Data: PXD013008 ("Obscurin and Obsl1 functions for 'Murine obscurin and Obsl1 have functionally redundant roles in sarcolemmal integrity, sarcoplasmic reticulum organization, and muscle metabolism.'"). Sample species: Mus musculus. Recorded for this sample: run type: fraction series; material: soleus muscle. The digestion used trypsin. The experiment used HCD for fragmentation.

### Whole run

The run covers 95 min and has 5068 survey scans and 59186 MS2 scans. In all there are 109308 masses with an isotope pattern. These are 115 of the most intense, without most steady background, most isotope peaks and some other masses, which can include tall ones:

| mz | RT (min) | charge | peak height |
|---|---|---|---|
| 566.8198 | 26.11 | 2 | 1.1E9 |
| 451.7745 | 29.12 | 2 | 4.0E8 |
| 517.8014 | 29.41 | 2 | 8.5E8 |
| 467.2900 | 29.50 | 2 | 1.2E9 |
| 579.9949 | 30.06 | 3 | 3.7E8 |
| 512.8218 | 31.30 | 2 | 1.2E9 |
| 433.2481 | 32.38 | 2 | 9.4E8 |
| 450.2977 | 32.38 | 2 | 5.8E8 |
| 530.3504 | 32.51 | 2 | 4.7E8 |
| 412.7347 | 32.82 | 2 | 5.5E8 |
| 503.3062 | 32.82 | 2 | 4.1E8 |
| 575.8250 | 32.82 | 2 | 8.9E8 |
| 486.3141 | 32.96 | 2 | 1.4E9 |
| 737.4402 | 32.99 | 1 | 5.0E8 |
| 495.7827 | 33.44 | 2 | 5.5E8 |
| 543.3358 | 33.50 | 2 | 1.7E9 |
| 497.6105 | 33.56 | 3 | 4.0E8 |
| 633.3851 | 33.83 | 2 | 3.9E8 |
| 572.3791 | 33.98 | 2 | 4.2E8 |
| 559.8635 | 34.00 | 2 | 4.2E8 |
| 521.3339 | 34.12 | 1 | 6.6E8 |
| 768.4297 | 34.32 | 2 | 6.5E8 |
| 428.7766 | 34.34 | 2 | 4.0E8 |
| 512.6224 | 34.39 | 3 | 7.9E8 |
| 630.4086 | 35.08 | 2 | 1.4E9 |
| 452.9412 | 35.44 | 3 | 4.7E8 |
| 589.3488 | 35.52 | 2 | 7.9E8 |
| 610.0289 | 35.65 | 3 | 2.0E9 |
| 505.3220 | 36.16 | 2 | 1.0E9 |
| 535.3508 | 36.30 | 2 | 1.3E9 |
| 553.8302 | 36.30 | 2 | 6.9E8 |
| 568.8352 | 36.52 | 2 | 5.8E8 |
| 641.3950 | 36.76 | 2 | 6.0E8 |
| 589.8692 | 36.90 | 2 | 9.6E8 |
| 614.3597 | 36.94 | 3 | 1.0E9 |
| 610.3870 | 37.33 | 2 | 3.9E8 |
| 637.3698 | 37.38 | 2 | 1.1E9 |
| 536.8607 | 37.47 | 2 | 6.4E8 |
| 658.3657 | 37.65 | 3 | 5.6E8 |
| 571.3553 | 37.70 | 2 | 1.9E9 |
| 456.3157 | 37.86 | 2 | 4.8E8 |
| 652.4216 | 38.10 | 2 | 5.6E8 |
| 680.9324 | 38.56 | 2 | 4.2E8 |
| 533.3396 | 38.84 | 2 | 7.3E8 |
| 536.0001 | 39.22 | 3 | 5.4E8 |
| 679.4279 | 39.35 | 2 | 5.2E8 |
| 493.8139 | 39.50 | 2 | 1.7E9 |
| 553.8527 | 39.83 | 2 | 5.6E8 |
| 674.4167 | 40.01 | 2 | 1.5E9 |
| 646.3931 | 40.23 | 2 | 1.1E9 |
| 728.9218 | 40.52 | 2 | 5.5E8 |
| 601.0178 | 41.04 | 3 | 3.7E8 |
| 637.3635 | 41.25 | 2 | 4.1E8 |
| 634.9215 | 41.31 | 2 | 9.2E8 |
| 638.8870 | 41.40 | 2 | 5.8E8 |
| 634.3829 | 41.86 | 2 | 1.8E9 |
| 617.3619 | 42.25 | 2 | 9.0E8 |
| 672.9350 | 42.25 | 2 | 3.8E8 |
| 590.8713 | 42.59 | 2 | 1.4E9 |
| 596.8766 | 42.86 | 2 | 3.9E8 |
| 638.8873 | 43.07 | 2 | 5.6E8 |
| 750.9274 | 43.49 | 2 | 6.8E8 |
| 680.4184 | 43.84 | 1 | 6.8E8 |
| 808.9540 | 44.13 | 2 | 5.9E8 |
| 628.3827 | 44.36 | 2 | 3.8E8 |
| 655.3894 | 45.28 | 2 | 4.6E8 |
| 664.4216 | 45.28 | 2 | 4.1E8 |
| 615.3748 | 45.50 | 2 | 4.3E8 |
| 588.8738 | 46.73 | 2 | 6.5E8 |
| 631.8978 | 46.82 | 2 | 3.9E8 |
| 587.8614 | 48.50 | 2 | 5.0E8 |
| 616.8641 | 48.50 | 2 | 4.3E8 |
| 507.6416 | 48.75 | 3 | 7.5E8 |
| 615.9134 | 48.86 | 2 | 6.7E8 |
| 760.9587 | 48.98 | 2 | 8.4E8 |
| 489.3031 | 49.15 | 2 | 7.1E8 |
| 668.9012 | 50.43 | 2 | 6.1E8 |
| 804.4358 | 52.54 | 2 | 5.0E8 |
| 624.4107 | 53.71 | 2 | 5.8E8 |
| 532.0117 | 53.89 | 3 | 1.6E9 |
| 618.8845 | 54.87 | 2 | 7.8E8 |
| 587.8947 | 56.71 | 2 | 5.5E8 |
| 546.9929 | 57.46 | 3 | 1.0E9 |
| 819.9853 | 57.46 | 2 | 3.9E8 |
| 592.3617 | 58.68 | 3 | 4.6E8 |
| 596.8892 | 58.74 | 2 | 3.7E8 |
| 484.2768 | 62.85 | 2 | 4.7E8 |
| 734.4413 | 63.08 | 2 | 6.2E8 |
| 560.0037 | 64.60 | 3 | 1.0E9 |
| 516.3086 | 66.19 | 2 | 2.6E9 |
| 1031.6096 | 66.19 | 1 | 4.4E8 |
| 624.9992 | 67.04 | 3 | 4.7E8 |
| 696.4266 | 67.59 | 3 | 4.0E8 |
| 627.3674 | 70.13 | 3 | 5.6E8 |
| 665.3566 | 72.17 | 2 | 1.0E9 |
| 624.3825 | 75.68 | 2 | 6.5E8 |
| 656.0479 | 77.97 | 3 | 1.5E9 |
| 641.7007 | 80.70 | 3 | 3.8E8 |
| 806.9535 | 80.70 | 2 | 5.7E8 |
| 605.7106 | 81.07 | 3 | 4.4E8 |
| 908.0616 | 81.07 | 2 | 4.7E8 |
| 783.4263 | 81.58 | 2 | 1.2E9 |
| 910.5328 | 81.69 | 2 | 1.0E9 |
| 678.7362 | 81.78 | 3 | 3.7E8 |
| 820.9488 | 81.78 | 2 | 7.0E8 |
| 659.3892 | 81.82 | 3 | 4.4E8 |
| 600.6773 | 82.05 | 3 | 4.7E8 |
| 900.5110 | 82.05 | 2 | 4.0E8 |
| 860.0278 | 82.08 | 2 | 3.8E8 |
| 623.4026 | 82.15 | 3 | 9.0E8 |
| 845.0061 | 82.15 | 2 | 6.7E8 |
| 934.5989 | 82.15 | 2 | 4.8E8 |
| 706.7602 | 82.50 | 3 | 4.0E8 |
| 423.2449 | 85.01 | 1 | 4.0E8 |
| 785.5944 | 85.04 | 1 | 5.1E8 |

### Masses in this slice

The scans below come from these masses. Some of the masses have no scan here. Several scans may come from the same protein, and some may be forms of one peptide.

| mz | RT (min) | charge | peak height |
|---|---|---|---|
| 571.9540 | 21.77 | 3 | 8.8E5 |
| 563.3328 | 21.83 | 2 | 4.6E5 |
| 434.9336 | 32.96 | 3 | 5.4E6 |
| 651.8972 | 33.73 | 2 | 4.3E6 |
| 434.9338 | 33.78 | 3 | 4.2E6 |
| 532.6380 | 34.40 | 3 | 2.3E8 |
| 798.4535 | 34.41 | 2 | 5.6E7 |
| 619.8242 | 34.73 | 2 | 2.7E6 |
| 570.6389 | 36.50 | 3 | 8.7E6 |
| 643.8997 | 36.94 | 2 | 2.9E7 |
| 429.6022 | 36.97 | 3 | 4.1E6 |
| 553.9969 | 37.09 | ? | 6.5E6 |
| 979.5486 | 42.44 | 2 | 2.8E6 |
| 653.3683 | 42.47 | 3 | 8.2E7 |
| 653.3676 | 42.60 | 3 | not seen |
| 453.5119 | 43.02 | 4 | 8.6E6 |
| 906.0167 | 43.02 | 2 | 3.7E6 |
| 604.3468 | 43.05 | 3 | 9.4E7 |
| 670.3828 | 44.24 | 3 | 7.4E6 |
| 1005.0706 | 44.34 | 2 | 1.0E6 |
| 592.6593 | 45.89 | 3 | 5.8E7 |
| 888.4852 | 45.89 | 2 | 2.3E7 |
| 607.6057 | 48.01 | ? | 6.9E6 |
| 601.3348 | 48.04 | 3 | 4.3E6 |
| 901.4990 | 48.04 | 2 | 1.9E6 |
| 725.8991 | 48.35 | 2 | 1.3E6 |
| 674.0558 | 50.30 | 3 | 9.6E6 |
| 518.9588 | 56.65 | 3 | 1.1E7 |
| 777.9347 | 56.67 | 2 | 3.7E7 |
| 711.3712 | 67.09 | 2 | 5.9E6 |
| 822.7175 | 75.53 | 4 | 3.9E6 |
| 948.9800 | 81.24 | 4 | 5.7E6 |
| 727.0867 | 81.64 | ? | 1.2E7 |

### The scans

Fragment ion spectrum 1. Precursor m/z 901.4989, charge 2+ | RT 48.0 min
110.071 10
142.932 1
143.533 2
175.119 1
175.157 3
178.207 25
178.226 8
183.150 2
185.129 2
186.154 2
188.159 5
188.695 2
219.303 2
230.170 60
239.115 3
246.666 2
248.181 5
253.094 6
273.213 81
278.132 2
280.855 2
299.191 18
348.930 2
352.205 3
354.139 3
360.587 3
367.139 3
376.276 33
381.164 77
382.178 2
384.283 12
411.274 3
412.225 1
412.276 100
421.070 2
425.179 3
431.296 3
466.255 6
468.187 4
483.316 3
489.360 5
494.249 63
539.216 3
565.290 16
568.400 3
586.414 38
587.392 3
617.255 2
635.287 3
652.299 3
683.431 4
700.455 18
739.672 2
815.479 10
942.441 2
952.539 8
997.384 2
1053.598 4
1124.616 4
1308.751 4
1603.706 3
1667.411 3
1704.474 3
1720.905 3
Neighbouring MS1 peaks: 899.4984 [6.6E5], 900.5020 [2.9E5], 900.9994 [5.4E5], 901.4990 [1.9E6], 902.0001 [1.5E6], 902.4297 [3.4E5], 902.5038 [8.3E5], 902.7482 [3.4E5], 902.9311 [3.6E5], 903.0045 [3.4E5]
Annotated peaks:
376.28	y1
489.36	y2
586.41	y3
700.46	y4
815.48	y5
952.54	y6
1053.60	y7
1124.62	y8
1308.75	y10
381.16	b1
494.25	b2
565.29	b3
568.40	y3-18
683.43	y4-17
466.26	a2
185.13	LA internal
239.12	TH internal
253.09	HD internal
354.14	THD internal
367.14	HDN internal
425.18	ATHD internal
468.19	THDN internal
110.07	Imm-H
230.17	cleaved tag
Putative IDs:
- [TMT6plex]-C[Trioxidation]LALATHDNPLK[TMT6plex], probability 90%
From: Sarcoplasmic/endoplasmic reticulum calcium ATPase 2 (Atp2a2, O55143)

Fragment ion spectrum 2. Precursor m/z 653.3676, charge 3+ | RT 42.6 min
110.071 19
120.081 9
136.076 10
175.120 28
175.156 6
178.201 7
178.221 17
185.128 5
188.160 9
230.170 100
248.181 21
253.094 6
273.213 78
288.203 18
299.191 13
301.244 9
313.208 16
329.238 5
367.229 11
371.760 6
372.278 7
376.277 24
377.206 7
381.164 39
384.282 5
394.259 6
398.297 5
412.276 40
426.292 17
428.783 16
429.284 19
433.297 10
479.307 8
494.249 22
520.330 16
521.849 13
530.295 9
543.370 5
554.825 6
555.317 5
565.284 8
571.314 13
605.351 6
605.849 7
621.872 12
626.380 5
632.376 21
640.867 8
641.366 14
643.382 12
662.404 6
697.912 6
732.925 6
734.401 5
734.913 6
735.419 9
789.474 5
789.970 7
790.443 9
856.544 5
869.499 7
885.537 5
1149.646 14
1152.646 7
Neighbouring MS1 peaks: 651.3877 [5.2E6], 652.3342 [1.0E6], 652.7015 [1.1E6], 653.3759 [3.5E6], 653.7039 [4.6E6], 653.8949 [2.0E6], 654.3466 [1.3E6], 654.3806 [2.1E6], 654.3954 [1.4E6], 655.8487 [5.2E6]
Against scan 1, this peptide measures about 156.10 Da heavier. The peaks in common include that scan's b1, b2 and b3. Moved by the same mass: scan 1's y4 to 856.54 (y5 here).
Annotated peaks:
175.12	y1
371.76	y4^2+
856.54	y5
428.78	y5^2+
554.83	y7^2+
605.35	y8^2+
640.87	y9^2+
732.93	y11^2+
789.47	y12^2+
381.16	b1
494.25	b2
565.28	b3
110.07	Imm-H
230.17	cleaved tag
605.85	y8^2+ iso1
789.97	y12^2+ iso1
Putative IDs:
- [TMT6plex]-C[Trioxidation]LALATHDNPLK[TMT6plex]R, probability 90%
From: Sarcoplasmic/endoplasmic reticulum calcium ATPase 2 (Atp2a2, O55143)

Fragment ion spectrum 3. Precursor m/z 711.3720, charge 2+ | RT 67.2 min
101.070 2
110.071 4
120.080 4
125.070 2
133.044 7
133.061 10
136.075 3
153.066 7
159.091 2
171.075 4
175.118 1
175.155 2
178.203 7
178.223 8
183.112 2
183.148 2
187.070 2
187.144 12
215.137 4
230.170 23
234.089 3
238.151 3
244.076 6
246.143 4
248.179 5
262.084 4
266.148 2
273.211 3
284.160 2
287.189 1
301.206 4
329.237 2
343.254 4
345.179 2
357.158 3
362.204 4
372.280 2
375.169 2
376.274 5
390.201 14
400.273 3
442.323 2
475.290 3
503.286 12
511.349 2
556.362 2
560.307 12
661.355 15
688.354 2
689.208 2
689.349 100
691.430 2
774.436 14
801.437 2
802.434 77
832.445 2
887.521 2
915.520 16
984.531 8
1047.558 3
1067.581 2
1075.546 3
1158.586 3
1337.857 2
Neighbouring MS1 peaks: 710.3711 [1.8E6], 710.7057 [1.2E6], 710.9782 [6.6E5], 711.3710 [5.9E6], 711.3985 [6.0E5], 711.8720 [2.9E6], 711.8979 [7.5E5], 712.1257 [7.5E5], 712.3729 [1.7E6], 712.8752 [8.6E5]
Annotated peaks:
133.06	y1
246.14	y2
390.20	b1
503.29	b2
560.31	b3
689.35	b4
802.43	b5
915.52	b6
1075.55	b7
1158.59	b8-18
362.20	a1
475.29	a2
661.36	a4
774.44	a5
887.52	a6
1047.56	a7
187.07	GE internal
187.14	TL-28 internal
215.14	TL internal
234.09	C[Carbamidomethyl]T-28 internal
244.08	C[Carbamidomethyl]T-18 internal
262.08	C[Carbamidomethyl]T internal
357.16	IC[Carbamidomethyl]T-18 internal
375.17	IC[Carbamidomethyl]T internal
133.04	Imm-C(cam)
230.17	cleaved tag
Putative IDs:
- [TMT6plex]-C[Carbamidomethyl]LGELIC[Carbamidomethyl]TLN, probability 99%
From: Triosephosphate isomerase (Tpi1, P17751)

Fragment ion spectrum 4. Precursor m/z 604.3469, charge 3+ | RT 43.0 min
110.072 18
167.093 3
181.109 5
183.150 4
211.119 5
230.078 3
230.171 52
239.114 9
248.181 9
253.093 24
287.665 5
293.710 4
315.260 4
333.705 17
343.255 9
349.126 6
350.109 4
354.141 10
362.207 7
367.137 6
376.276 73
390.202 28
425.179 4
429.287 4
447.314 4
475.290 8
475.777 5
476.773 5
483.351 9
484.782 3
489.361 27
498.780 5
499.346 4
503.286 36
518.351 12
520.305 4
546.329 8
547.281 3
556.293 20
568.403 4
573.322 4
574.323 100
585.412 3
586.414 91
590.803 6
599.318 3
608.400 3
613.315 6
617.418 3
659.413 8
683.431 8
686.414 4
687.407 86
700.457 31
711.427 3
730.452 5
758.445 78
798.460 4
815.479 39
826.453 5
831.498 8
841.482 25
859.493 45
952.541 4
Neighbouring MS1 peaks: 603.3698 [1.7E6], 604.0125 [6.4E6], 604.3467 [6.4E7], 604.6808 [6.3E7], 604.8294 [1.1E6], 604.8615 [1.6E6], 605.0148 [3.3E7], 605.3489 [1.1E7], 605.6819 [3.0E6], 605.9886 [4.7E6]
Against scan 1, this peptide measures about 9.04 Da heavier. The peaks in common include scan 1's y1, y2, y3, y4, y5 and y6. Moved by the same mass: that scan's b1 to 390.20, b2 to 503.29, b3 to 574.32.
Annotated peaks:
376.28	y1
489.36	y2
586.41	y3
293.71	y3^2+
700.46	y4
815.48	y5
952.54	y6
476.77	y6^2+
711.43	y11^2+
390.20	b1
503.29	b2
574.32	b3
687.41	b4
758.45	b5
859.49	b6
498.78	b7^2+
556.29	b8^2+
613.32	b9^2+
568.40	y3-18
683.43	y4-17
798.46	y5-17
841.48	b6-18
362.21	a1
475.29	a2
546.33	a3
659.41	a4
730.45	a5
831.50	a6
211.12	TH-28 internal
230.08	DN internal
239.11	TH internal
253.09	HD internal
354.14	THD internal
367.14	HDN internal
425.18	ATHD internal
110.07	Imm-H
230.17	cleaved tag
Putative IDs:
- [TMT6plex]-C[Carbamidomethyl]LALATHDNPLK[TMT6plex], probability 99%
From: Sarcoplasmic/endoplasmic reticulum calcium ATPase 2 (Atp2a2, O55143)

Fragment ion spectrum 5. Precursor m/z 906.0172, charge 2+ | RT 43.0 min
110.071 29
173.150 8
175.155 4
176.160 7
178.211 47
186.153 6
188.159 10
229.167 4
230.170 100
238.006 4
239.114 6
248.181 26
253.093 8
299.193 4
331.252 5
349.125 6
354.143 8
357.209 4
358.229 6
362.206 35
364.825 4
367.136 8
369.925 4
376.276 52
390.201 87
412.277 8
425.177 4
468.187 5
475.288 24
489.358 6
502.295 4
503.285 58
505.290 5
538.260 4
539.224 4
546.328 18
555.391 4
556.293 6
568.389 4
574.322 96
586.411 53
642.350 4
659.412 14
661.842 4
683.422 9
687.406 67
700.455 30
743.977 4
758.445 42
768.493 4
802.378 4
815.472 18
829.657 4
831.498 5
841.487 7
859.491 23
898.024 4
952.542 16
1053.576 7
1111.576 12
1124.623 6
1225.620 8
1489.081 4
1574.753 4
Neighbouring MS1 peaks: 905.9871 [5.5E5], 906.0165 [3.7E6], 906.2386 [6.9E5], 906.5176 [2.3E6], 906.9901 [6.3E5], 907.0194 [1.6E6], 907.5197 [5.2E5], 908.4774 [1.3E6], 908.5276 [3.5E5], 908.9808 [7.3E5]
The same neutral mass as scan 4, in a different charge state and at about the same time. Recurring here: that scan's b5, b6, b8^2+, y1, y2, y3, y4 and y6.
Annotated peaks:
376.28	y1
489.36	y2
586.41	y3
700.46	y4
952.54	y6
1124.62	y8
390.20	b1
503.29	b2
574.32	b3
687.41	b4
758.45	b5
859.49	b6
1111.58	b8
556.29	b8^2+
1225.62	b9
661.84	b10^2+
683.42	y4-17
841.49	b6-18
362.21	a1
475.29	a2
546.33	a3
659.41	a4
831.50	a6
239.11	TH internal
253.09	HD internal
354.14	THD internal
367.14	HDN internal
425.18	ATHD internal
468.19	THDN internal
110.07	Imm-H
230.17	cleaved tag
Putative IDs:
- [TMT6plex]-C[Carbamidomethyl]LALATHDNPLK[TMT6plex], probability 99%
From: Sarcoplasmic/endoplasmic reticulum calcium ATPase 2 (Atp2a2, O55143)

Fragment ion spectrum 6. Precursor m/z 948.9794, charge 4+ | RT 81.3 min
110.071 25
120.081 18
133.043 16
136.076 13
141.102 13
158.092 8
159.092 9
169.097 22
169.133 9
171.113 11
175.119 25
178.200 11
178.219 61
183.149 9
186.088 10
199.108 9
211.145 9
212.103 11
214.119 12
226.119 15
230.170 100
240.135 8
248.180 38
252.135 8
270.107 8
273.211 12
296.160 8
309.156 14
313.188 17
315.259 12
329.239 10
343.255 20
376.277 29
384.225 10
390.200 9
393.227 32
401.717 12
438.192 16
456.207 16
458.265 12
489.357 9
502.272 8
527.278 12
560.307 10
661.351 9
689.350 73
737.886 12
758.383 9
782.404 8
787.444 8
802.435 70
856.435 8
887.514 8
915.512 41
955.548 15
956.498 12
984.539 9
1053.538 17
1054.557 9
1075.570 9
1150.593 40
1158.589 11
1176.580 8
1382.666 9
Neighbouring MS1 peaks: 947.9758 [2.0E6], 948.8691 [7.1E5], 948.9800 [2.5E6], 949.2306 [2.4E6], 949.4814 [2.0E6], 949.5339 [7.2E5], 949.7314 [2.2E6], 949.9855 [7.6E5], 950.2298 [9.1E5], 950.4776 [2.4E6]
Compared with scan 3, the neutral mass is about 2371.16 Da heavier. The peaks in common include scan 3's b1, b3, b4, b5 and b6.
Annotated peaks:
175.12	y1
393.23	y3
956.50	y8
1053.54	y9
527.28	y9^2+
1150.59	y10
390.20	b1
560.31	b3
689.35	b4
802.44	b5
915.51	b6
1176.58	b8
158.09	y1-17
1158.59	b8-18
661.35	a4
226.12	PAG internal
296.16	PPT internal
456.21	PAGTE internal
120.08	Imm-F
133.04	Imm-C(cam)
136.08	Imm-Y
230.17	cleaved tag
Putative IDs:
- [TMT6plex]-C[Carbamidomethyl]LGELIC[Carbamidomethyl]TLNAANVPAGTEVVC[Carbamidomethyl]APPTAYIDFAR, probability 90%
From: Triosephosphate isomerase (Tpi1, P17751)

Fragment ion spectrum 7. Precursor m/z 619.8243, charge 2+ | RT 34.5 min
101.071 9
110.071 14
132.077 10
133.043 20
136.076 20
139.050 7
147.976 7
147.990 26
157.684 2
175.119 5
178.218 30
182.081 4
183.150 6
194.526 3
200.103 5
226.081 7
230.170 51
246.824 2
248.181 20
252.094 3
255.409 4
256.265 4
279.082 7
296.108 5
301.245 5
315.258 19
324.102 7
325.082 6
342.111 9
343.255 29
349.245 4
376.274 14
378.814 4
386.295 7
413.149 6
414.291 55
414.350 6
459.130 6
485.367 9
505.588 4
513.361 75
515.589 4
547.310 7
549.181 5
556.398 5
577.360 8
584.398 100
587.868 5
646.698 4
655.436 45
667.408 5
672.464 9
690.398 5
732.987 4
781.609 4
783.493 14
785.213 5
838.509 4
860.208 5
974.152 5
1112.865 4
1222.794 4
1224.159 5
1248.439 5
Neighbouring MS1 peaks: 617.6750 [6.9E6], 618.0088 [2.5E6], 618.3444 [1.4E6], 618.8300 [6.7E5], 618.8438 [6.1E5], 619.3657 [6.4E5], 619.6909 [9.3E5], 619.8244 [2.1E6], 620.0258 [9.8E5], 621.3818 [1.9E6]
Annotated peaks:
182.08	y1
342.11	y2
343.26	b1
414.29	b2
513.36	b3
584.40	b4
655.44	b5
783.49	b6
324.10	y2-18
315.26	a1
386.30	a2
485.37	a3
556.40	a4
200.10	AQ internal
101.07	Imm-Q
133.04	Imm-C(cam)
136.08	Imm-Y
230.17	cleaved tag
Putative IDs:
- [TMT6plex]-IAVAAQNC[Carbamidomethyl]Y, probability 99%
From: Triosephosphate isomerase (Tpi1, P17751)

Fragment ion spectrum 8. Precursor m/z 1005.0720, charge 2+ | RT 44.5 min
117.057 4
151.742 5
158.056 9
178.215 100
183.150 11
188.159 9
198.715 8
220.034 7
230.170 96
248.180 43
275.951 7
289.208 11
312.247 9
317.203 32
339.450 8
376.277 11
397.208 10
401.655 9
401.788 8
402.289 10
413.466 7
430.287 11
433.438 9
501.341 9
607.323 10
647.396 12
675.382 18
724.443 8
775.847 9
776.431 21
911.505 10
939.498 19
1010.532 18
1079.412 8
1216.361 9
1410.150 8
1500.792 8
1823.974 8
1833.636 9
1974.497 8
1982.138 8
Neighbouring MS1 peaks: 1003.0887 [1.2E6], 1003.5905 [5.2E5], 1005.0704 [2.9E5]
Annotated peaks:
376.28	y1
317.20	b1
430.29	b2
675.38	b5
776.43	b6
939.50	b7
1010.53	b8
289.21	a1
402.29	a2
647.40	a5
911.51	a7
397.21	PIGE internal
230.17	cleaved tag
Putative IDs:
- [TMT6plex]-SITGSTYAPIGEVQK[TMT6plex], probability 99%
From: Sarcoplasmic/endoplasmic reticulum calcium ATPase 2 (Atp2a2, O55143)

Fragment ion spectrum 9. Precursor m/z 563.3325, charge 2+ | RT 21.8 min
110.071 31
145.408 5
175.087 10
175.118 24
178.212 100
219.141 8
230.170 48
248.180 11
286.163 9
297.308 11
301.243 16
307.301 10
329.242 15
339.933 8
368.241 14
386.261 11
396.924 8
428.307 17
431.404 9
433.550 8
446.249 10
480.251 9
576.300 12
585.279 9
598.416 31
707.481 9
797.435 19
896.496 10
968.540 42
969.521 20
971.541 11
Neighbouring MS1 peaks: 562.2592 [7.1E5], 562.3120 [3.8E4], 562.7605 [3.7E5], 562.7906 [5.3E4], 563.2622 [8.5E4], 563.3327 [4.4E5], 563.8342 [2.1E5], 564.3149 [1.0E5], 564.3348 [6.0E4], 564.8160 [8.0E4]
Annotated peaks:
175.12	y1
585.28	y5
797.44	y7
329.24	b1
428.31	b2
598.42	b4
368.24	b5^2+
301.24	a1
110.07	Imm-H
230.17	cleaved tag
Putative IDs:
- [TMT6plex]-VVLGHSER, probability 99%
From: Triosephosphate isomerase (Tpi1, P17751)

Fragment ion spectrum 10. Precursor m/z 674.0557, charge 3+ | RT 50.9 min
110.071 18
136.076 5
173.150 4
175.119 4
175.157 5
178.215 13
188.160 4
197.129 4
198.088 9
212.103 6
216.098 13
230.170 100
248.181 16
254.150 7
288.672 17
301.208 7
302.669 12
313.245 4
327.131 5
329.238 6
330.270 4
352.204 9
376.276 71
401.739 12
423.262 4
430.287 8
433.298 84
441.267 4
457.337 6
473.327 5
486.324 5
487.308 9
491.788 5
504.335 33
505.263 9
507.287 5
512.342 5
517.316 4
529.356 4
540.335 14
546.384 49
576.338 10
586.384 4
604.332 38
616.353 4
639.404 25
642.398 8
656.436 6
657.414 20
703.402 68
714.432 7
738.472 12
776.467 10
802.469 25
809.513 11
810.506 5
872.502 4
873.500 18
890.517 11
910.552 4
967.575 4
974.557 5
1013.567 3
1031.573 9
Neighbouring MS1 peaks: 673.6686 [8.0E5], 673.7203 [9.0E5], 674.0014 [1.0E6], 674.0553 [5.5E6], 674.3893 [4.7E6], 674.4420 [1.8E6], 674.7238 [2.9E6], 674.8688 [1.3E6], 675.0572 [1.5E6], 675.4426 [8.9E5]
Annotated peaks:
376.28	y1
433.30	y2
546.38	y3
776.47	y5
890.52	y6
301.21	b1
505.26	b3
604.33	b4
703.40	b5
802.47	b6
873.50	b7
974.56	b8
1031.57	b9
529.36	y3-17
657.41	y4-18
872.50	y6-18
441.27	b3-64
540.34	b4-64
639.40	b5-64
738.47	b6-64
809.51	b7-64
910.55	b8-64
967.58	b9-64
1013.57	b9-18
576.34	a4
198.09	NT-18 internal
216.10	NT internal
230.17	cleaved tag
Putative IDs:
- [TMT6plex]-AM[Oxidation]GVVVATGVNTEIGK[TMT6plex], probability 99%
From: Sarcoplasmic/endoplasmic reticulum calcium ATPase 2 (Atp2a2, O55143)

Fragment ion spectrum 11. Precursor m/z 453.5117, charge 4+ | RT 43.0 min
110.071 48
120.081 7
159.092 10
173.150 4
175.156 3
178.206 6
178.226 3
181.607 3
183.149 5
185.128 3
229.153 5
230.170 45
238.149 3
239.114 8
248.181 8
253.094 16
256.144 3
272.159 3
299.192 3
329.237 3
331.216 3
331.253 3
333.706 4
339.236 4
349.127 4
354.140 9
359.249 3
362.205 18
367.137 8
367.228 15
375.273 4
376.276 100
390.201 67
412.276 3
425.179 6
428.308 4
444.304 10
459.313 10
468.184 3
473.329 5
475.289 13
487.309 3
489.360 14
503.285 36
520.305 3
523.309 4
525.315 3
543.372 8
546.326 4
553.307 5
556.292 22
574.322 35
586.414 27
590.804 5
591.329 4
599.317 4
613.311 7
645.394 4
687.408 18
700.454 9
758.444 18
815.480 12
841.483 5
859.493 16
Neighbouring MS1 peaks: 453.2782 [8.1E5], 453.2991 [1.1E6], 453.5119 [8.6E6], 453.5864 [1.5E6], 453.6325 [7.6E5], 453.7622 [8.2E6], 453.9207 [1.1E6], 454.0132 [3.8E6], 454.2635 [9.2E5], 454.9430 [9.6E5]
Same neutral mass as scan 4, at another charge and at about the same time. Recurring here: scan 4's b6, b8^2+, b9^2+, y1, y2, y3, y4 and y5.
Annotated peaks:
376.28	y1
489.36	y2
586.41	y3
700.45	y4
815.48	y5
390.20	b1
503.29	b2
574.32	b3
687.41	b4
758.44	b5
859.49	b6
556.29	b8^2+
613.31	b9^2+
359.25	y1-17
841.48	b6-18
362.21	a1
475.29	a2
546.33	a3
185.13	LA internal
239.11	TH internal
253.09	HD internal
354.14	THD internal
367.14	HDN internal
425.18	ATHD internal
468.18	THDN internal
110.07	Imm-H
230.17	cleaved tag
Putative IDs:
- [TMT6plex]-C[Carbamidomethyl]LALATHDNPLK[TMT6plex], probability 99%
From: Sarcoplasmic/endoplasmic reticulum calcium ATPase 2 (Atp2a2, O55143)

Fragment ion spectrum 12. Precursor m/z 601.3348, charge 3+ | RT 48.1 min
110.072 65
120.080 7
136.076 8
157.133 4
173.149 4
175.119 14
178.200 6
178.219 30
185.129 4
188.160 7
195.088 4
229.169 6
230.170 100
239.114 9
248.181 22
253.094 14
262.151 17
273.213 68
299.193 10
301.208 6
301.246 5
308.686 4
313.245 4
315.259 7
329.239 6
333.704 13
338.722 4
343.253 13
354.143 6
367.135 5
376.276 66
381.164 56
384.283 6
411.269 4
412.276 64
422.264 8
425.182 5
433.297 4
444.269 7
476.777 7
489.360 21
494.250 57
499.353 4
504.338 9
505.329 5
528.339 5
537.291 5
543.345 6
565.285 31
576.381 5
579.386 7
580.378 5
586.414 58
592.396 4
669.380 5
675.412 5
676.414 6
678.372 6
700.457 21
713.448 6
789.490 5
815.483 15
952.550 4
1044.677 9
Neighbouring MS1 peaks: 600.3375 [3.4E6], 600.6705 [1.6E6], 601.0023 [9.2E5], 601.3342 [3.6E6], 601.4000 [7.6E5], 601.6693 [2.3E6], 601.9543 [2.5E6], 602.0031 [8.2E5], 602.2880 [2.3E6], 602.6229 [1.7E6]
The same neutral mass as scan 1, at another charge and at about the same time. The peaks in common include that scan's b2, b3, y1, y2, y3, y4, y5 and y6.
Annotated peaks:
376.28	y1
489.36	y2
586.41	y3
700.46	y4
815.48	y5
952.55	y6
476.78	y6^2+
381.16	b1
494.25	b2
565.29	b3
678.37	b4
537.29	a3
157.13	LA-28 internal
185.13	LA internal
239.11	TH internal
253.09	HD internal
354.14	THD internal
367.14	HDN internal
425.18	ATHD internal
110.07	Imm-H
230.17	cleaved tag
Putative IDs:
- [TMT6plex]-C[Trioxidation]LALATHDNPLK[TMT6plex], probability 90%
From: Sarcoplasmic/endoplasmic reticulum calcium ATPase 2 (Atp2a2, O55143)

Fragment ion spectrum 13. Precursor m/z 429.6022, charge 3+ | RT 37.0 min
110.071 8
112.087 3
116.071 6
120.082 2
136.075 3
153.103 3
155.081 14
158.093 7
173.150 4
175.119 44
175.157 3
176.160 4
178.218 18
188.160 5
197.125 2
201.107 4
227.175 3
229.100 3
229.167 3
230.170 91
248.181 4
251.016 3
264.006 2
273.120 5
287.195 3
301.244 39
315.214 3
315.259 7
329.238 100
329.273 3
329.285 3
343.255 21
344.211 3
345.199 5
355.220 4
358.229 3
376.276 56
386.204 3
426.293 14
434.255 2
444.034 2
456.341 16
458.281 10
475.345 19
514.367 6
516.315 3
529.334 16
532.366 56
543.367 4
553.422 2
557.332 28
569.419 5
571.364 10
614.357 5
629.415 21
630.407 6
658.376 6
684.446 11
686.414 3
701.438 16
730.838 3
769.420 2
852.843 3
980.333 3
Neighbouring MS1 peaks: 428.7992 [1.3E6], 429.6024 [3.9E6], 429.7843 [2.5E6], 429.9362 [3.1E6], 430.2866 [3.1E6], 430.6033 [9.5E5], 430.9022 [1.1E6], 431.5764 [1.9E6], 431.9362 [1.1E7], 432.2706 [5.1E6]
Annotated peaks:
376.28	y1
475.35	y2
532.37	y3
629.42	y4
315.21	y4^2+
329.24	b1
426.29	b2
557.33	b3
658.38	b4
301.24	a1
529.33	a3
155.08	PG internal
201.11	PM-28 internal
229.10	PM internal
230.17	cleaved tag
Putative IDs:
- [TMT6plex]-VPMTPGVK[TMT6plex], probability 99%
From: Sarcoplasmic/endoplasmic reticulum calcium ATPase 2 (Atp2a2, O55143)

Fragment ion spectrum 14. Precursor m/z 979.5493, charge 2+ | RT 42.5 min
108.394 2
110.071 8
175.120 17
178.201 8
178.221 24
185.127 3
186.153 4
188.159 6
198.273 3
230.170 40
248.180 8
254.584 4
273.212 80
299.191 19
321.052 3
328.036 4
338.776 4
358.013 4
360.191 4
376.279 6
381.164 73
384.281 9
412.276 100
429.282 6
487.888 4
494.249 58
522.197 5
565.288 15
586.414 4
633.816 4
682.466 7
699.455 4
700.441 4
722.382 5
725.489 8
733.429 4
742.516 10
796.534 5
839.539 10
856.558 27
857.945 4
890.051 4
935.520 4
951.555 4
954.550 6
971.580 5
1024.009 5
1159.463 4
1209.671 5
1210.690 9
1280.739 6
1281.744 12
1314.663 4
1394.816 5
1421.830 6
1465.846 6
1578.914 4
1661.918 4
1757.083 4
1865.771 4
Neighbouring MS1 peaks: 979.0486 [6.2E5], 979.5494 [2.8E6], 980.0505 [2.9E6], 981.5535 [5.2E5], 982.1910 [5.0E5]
Same neutral mass as scan 2, at another charge and at about the same time. Recurring here: that scan's b1, b2, b3, y1 and y5.
Annotated peaks:
175.12	y1
742.52	y4
856.56	y5
971.58	y6
1280.74	y9
381.16	b1
494.25	b2
565.29	b3
725.49	y4-17
839.54	y5-17
954.55	y6-17
110.07	Imm-H
230.17	cleaved tag
Putative IDs:
- [TMT6plex]-C[Trioxidation]LALATHDNPLK[TMT6plex]R, probability 90%
From: Sarcoplasmic/endoplasmic reticulum calcium ATPase 2 (Atp2a2, O55143)

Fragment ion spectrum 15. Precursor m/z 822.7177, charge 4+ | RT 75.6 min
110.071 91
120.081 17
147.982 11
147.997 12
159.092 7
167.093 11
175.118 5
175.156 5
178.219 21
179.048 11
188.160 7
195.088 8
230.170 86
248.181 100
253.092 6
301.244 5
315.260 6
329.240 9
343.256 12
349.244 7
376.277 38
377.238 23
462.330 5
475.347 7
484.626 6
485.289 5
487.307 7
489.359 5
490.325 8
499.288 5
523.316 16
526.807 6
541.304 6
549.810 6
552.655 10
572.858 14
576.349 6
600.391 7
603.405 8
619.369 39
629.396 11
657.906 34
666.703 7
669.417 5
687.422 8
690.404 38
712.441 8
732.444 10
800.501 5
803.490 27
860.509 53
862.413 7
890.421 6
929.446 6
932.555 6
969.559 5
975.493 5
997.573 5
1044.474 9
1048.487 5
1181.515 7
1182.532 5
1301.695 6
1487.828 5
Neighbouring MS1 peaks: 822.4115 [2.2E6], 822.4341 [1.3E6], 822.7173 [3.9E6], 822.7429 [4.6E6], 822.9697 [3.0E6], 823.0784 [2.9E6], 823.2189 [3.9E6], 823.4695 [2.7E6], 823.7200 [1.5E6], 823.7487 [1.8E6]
Annotated peaks:
376.28	y1
475.35	y2
603.41	y3
732.44	y4
932.56	y6
523.32	b5^2+
572.86	b6^2+
629.40	b7^2+
657.91	b8^2+
484.63	b9^3+
552.66	b11^3+
666.70	b14^3+
110.07	Imm-H
120.08	Imm-F
230.17	cleaved tag
Putative IDs:
- [TMT6plex]-K[TMT6plex]TVEEVLGHFGVNESTGLSLEQVK[TMT6plex], probability 99%
From: Sarcoplasmic/endoplasmic reticulum calcium ATPase 2 (Atp2a2, O55143)

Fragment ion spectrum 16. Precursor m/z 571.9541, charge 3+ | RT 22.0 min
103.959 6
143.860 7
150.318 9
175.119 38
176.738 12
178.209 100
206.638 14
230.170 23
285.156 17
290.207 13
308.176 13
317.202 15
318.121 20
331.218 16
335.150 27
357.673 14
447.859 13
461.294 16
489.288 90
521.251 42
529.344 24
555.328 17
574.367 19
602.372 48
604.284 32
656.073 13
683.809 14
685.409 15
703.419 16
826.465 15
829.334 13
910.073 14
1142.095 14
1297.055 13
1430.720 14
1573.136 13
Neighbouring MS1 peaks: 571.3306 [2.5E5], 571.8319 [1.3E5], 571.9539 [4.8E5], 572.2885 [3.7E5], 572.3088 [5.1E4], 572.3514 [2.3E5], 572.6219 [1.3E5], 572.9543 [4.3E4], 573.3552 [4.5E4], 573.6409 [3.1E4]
Annotated peaks:
175.12	y1
335.15	y2
521.25	y4
331.22	b1
489.29	b3
602.37	b4
703.42	b5
318.12	y2-17
604.28	y10-18^2+
683.81	y12-17^2+
685.41	b5-18
461.29	a3
230.17	cleaved tag
Putative IDs:
- [TMT6plex]-TGTLTTNQM[Oxidation]SVC[Carbamidomethyl]R, probability 99%
From: Sarcoplasmic/endoplasmic reticulum calcium ATPase 2 (Atp2a2, O55143) (or a close relative)

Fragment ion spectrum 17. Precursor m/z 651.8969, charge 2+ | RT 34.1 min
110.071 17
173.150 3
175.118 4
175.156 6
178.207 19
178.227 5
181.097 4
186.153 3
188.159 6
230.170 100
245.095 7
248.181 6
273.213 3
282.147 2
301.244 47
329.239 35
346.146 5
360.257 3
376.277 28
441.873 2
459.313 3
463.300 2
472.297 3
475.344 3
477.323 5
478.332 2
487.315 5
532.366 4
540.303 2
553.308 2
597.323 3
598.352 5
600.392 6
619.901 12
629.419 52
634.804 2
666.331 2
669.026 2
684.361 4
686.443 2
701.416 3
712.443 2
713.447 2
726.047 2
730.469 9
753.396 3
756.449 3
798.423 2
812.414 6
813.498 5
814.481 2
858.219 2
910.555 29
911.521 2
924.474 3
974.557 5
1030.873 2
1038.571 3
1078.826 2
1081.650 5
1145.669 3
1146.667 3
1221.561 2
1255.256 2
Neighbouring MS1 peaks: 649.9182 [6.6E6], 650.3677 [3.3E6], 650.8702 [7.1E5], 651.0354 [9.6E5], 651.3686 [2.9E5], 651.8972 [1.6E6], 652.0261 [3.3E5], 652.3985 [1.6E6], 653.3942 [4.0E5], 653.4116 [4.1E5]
Against scan 13, this peptide measures about 15.99 Da heavier. Recurring here: scan 13's b1, y1, y2, y3 and y4.
Annotated peaks:
376.28	y1
475.34	y2
532.37	y3
629.42	y4
730.47	y5
974.56	y7
329.24	b1
713.45	y5-17
910.56	y7-64
301.24	a1
619.90	prec-64^2+
346.15	PM[Oxidation]T internal
230.17	cleaved tag
Putative IDs:
- [TMT6plex]-VPM[Oxidation]TPGVK[TMT6plex], probability 99%
From: Sarcoplasmic/endoplasmic reticulum calcium ATPase 2 (Atp2a2, O55143)

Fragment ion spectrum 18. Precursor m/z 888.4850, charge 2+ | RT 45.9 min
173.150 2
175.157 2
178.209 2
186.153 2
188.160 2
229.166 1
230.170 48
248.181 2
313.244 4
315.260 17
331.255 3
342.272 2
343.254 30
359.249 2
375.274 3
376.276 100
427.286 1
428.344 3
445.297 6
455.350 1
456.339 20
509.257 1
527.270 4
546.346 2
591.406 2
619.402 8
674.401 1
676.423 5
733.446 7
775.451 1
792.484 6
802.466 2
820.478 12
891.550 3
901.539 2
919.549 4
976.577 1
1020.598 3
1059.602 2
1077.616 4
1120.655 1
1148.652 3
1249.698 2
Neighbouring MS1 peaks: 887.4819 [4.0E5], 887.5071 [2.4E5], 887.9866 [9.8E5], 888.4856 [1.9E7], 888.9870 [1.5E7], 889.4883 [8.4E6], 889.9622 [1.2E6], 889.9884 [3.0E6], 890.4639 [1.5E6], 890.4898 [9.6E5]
Annotated peaks:
376.28	y1
527.27	y2
343.25	b1
456.34	b2
619.40	b3
676.42	b4
733.45	b5
820.48	b6
919.55	b7
1020.60	b8
1077.62	b9
1148.65	b10
1249.70	b11
359.25	y1-17
509.26	y2-18
802.47	b6-18
901.54	b7-18
1059.60	b9-18
315.26	a1
428.34	a2
591.41	a3
792.48	a6
891.55	a7
1120.66	a10
230.17	cleaved tag
Putative IDs:
- [TMT6plex]-IIYGGSVTGATC[Trioxidation]K[TMT6plex], probability 90%
From: Triosephosphate isomerase (Tpi1, P17751)

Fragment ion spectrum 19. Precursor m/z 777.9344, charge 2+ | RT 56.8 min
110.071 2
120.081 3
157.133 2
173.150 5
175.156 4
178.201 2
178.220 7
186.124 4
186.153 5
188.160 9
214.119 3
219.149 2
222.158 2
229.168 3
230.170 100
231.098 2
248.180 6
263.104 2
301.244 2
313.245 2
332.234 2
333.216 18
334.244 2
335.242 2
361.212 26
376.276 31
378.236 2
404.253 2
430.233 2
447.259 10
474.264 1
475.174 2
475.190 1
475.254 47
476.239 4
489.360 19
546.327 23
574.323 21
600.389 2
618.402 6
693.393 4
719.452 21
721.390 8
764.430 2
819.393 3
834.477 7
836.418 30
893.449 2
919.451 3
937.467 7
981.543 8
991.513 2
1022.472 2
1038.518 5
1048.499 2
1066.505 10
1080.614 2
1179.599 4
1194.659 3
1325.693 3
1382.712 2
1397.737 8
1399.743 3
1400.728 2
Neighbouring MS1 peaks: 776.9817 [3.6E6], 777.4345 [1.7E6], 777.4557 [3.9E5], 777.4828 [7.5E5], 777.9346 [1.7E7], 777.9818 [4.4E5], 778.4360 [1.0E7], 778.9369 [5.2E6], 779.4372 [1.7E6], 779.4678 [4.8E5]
Annotated peaks:
376.28	y1
489.36	y2
618.40	y3
719.45	y4
834.48	y5
981.54	y6
1080.61	y7
1194.66	y8
361.21	b1
475.25	b2
574.32	b3
721.39	b4
836.42	b5
937.47	b6
1066.51	b7
1179.60	b8
600.39	y3-18
819.39	b5-17
919.45	b6-18
1048.50	b7-18
333.22	a1
447.26	a2
546.33	a3
693.39	a4
1038.52	a7
186.12	NV-28 internal
214.12	NV internal
231.10	TE internal
263.10	FD internal
120.08	Imm-F
230.17	cleaved tag
Putative IDs:
- [TMT6plex]-MNVFDTELK[TMT6plex], probability 99%
From: Sarcoplasmic/endoplasmic reticulum calcium ATPase 2 (Atp2a2, O55143)

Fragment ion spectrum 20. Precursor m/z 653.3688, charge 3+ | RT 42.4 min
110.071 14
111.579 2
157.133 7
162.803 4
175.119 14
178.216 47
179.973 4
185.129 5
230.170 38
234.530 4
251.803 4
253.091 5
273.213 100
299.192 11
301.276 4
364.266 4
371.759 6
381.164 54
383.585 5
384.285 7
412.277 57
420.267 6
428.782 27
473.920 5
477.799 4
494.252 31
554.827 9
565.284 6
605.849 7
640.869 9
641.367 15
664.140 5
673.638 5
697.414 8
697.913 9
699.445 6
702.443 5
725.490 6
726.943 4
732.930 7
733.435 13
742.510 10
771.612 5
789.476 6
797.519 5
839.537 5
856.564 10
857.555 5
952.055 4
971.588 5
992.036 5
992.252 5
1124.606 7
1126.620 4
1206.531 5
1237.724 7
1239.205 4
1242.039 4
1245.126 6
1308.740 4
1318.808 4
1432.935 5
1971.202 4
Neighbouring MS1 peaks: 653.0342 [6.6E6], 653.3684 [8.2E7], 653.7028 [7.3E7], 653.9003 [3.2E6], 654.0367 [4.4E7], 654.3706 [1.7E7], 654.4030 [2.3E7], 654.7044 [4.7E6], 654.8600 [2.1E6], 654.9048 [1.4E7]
The same neutral mass as scan 14, at another charge and at about the same time. Recurring here: scan 14's b1, b2, b3, y1, y4, y5 and y6.
Annotated peaks:
175.12	y1
742.51	y4
371.76	y4^2+
856.56	y5
428.78	y5^2+
971.59	y6
554.83	y7^2+
640.87	y9^2+
697.41	y10^2+
732.93	y11^2+
789.48	y12^2+
381.16	b1
494.25	b2
565.28	b3
725.49	y4-17
839.54	y5-17
420.27	y5-17^2+
110.07	Imm-H
230.17	cleaved tag
697.91	y10^2+ iso1
Putative IDs:
- [TMT6plex]-C[Trioxidation]LALATHDNPLK[TMT6plex]R, probability 90%
From: Sarcoplasmic/endoplasmic reticulum calcium ATPase 2 (Atp2a2, O55143)

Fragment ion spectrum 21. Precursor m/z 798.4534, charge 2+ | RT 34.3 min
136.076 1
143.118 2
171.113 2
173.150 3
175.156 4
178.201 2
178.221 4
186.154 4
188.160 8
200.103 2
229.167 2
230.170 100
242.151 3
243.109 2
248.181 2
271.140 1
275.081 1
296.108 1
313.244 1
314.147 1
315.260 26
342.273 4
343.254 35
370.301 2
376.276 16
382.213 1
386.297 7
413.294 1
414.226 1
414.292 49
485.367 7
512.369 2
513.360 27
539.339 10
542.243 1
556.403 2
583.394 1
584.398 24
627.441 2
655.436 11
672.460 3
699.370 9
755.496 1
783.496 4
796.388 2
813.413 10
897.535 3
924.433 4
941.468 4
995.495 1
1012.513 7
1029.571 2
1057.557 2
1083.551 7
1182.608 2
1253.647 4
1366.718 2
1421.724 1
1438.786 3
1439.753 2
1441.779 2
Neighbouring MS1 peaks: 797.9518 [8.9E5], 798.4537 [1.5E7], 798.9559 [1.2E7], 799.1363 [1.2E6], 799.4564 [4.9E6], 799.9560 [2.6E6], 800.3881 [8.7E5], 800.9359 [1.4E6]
Compared with scan 7, this peptide measures about 357.26 Da heavier. The peaks in common include that scan's b1, b2, b3, b4, b5 and b6. Moved by the same mass: that scan's y1 to 539.34 (y2 here), y2 to 699.37 (y3 here).
Annotated peaks:
376.28	y1
539.34	y2
699.37	y3
813.41	y4
941.47	y5
1012.51	y6
1083.55	y7
1182.61	y8
1253.65	y9
343.25	b1
414.29	b2
513.36	b3
584.40	b4
655.44	b5
783.50	b6
897.54	b7
1057.56	b8
796.39	y4-17
315.26	a1
386.30	a2
485.37	a3
556.40	a4
627.44	a5
755.50	a6
1029.57	a8
143.12	AV-28 internal
171.11	AV internal
200.10	AQ internal
242.15	AVA internal
243.11	QN internal
271.14	AAQ internal
275.08	NC[Carbamidomethyl] internal
314.15	AQN internal
136.08	Imm-Y
230.17	cleaved tag
Putative IDs:
- [TMT6plex]-IAVAAQNC[Carbamidomethyl]YK[TMT6plex], probability 99%
From: Triosephosphate isomerase (Tpi1, P17751)

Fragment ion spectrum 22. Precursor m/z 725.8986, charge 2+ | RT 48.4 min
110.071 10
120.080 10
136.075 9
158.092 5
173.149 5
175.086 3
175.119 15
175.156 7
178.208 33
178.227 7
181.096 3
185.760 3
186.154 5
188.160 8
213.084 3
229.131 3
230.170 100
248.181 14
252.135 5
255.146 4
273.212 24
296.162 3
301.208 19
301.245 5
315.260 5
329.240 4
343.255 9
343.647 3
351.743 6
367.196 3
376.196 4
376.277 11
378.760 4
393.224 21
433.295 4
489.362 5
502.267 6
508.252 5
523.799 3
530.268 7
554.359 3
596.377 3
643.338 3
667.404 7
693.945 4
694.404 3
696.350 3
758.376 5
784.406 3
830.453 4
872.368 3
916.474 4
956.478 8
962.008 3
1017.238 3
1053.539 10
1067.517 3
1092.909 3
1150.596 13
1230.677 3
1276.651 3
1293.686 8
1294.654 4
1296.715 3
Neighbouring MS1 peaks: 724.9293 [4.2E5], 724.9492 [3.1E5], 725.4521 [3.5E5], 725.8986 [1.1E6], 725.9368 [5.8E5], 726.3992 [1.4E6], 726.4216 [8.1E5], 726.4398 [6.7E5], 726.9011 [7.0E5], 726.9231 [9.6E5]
Against scan 6, the neutral mass is about 2342.11 Da lighter. The peaks in common include scan 6's y1, y3, y8, y9 and y10.
Annotated peaks:
175.12	y1
393.22	y3
508.25	y4
784.41	y6
956.48	y8
1053.54	y9
1150.60	y10
301.21	b1
667.40	b5
830.45	b6
158.09	y1-17
229.13	y2-17
376.20	y3-17
273.21	a1
296.16	PPT internal
367.20	PPTA internal
120.08	Imm-F
136.08	Imm-Y
230.17	cleaved tag
Putative IDs:
- [TMT6plex]-APPTAYIDFAR, probability 99%
From: Triosephosphate isomerase (Tpi1, P17751)

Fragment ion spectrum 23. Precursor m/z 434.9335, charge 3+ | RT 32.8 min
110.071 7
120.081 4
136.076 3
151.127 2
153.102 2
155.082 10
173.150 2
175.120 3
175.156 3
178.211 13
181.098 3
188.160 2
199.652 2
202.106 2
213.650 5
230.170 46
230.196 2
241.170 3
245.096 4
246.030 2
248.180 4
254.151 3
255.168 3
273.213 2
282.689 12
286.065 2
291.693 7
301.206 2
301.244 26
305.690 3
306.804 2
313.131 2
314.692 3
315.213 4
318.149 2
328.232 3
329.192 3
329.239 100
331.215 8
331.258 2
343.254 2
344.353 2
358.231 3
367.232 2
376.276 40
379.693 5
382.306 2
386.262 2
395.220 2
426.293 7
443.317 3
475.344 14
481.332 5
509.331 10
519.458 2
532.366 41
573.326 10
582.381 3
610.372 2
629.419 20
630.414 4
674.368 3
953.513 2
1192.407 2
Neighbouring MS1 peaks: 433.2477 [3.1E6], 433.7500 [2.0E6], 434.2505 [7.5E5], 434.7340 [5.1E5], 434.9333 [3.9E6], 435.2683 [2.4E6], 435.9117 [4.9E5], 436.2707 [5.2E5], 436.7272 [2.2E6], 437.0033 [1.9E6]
Same neutral mass as scan 17, in a different charge state. Shared peaks include that scan's b1, y1, y2, y3 and y4.
Annotated peaks:
376.28	y1
475.34	y2
532.37	y3
629.42	y4
315.21	y4^2+
329.24	b1
426.29	b2
573.33	b3
674.37	b4
509.33	b3-64
610.37	b4-64
301.24	a1
155.08	PG internal
245.10	PM[Oxidation] internal
254.15	PGV internal
230.17	cleaved tag
Putative IDs:
- [TMT6plex]-VPM[Oxidation]TPGVK[TMT6plex], probability 99%
From: Sarcoplasmic/endoplasmic reticulum calcium ATPase 2 (Atp2a2, O55143)

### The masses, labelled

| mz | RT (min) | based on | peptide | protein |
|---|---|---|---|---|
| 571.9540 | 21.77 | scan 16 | [TMT6plex]-TGTLTTNQM[Oxidation]SVC[Carbamidomethyl]R | Atp2a2 (or a close relative) |
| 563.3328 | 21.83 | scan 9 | [TMT6plex]-VVLGHSER | Tpi1 |
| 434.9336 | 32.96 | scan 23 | [TMT6plex]-VPM[Oxidation]TPGVK[TMT6plex] | Atp2a2 |
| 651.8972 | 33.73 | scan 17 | [TMT6plex]-VPM[Oxidation]TPGVK[TMT6plex] | Atp2a2 |
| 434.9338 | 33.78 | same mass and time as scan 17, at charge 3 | [TMT6plex]-VPM[Oxidation]TPGVK[TMT6plex] | Atp2a2 |
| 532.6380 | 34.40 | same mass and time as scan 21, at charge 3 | [TMT6plex]-IAVAAQNC[Carbamidomethyl]YK[TMT6plex] | Tpi1 |
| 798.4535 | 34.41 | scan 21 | [TMT6plex]-IAVAAQNC[Carbamidomethyl]YK[TMT6plex] | Tpi1 |
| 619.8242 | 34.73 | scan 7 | [TMT6plex]-IAVAAQNC[Carbamidomethyl]Y | Tpi1 |
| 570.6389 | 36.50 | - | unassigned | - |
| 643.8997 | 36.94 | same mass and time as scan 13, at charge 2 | [TMT6plex]-VPMTPGVK[TMT6plex] | Atp2a2 |
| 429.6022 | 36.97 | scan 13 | [TMT6plex]-VPMTPGVK[TMT6plex] | Atp2a2 |
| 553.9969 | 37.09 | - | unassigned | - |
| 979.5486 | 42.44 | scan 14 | [TMT6plex]-C[Trioxidation]LALATHDNPLK[TMT6plex]R | Atp2a2 |
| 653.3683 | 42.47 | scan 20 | [TMT6plex]-C[Trioxidation]LALATHDNPLK[TMT6plex]R | Atp2a2 |
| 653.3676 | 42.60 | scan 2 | [TMT6plex]-C[Trioxidation]LALATHDNPLK[TMT6plex]R | Atp2a2 |
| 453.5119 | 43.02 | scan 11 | [TMT6plex]-C[Carbamidomethyl]LALATHDNPLK[TMT6plex] | Atp2a2 |
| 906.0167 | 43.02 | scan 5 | [TMT6plex]-C[Carbamidomethyl]LALATHDNPLK[TMT6plex] | Atp2a2 |
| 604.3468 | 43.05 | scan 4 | [TMT6plex]-C[Carbamidomethyl]LALATHDNPLK[TMT6plex] | Atp2a2 |
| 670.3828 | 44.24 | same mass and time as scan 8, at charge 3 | [TMT6plex]-SITGSTYAPIGEVQK[TMT6plex] | Atp2a2 |
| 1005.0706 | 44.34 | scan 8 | [TMT6plex]-SITGSTYAPIGEVQK[TMT6plex] | Atp2a2 |
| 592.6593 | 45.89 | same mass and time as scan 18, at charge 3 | [TMT6plex]-IIYGGSVTGATC[Trioxidation]K[TMT6plex] | Tpi1 |
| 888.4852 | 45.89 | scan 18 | [TMT6plex]-IIYGGSVTGATC[Trioxidation]K[TMT6plex] | Tpi1 |
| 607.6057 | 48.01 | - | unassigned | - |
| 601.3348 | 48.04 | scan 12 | [TMT6plex]-C[Trioxidation]LALATHDNPLK[TMT6plex] | Atp2a2 |
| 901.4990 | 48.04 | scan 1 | [TMT6plex]-C[Trioxidation]LALATHDNPLK[TMT6plex] | Atp2a2 |
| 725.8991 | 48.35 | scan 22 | [TMT6plex]-APPTAYIDFAR | Tpi1 |
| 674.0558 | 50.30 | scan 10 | [TMT6plex]-AM[Oxidation]GVVVATGVNTEIGK[TMT6plex] | Atp2a2 |
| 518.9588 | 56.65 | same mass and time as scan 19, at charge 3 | [TMT6plex]-MNVFDTELK[TMT6plex] | Atp2a2 |
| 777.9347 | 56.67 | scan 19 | [TMT6plex]-MNVFDTELK[TMT6plex] | Atp2a2 |
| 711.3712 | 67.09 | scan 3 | [TMT6plex]-C[Carbamidomethyl]LGELIC[Carbamidomethyl]TLN | Tpi1 |
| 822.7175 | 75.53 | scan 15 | [TMT6plex]-K[TMT6plex]TVEEVLGHFGVNESTGLSLEQVK[TMT6plex] | Atp2a2 |
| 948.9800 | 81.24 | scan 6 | [TMT6plex]-C[Carbamidomethyl]LGELIC[Carbamidomethyl]TLNAANVPAGTEVVC[Carbamidomethyl]APPTAYIDFAR | Tpi1 |
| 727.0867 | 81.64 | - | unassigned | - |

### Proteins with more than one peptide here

- Scans 1, 2, 4, 5, 8, 10, 11, 12, 13, 14, 15, 16, 17, 19, 20 and 23: 8 peptides of Sarcoplasmic/endoplasmic reticulum calcium ATPase 2 (Atp2a2, O55143). These scans cover residues 7-30, 219-234, 353-365, 383-397, 452-460, 534-541 and 560-572 of its 1044 residues. 1 of the peptides could also come from a close relative.
- Scans 3, 6, 7, 9, 18, 21 and 22: 7 peptides of Triosephosphate isomerase (Tpi1, P17751). These scans cover residues 21-53, 60-69, 92-99 and 207-219 of its 249 residues.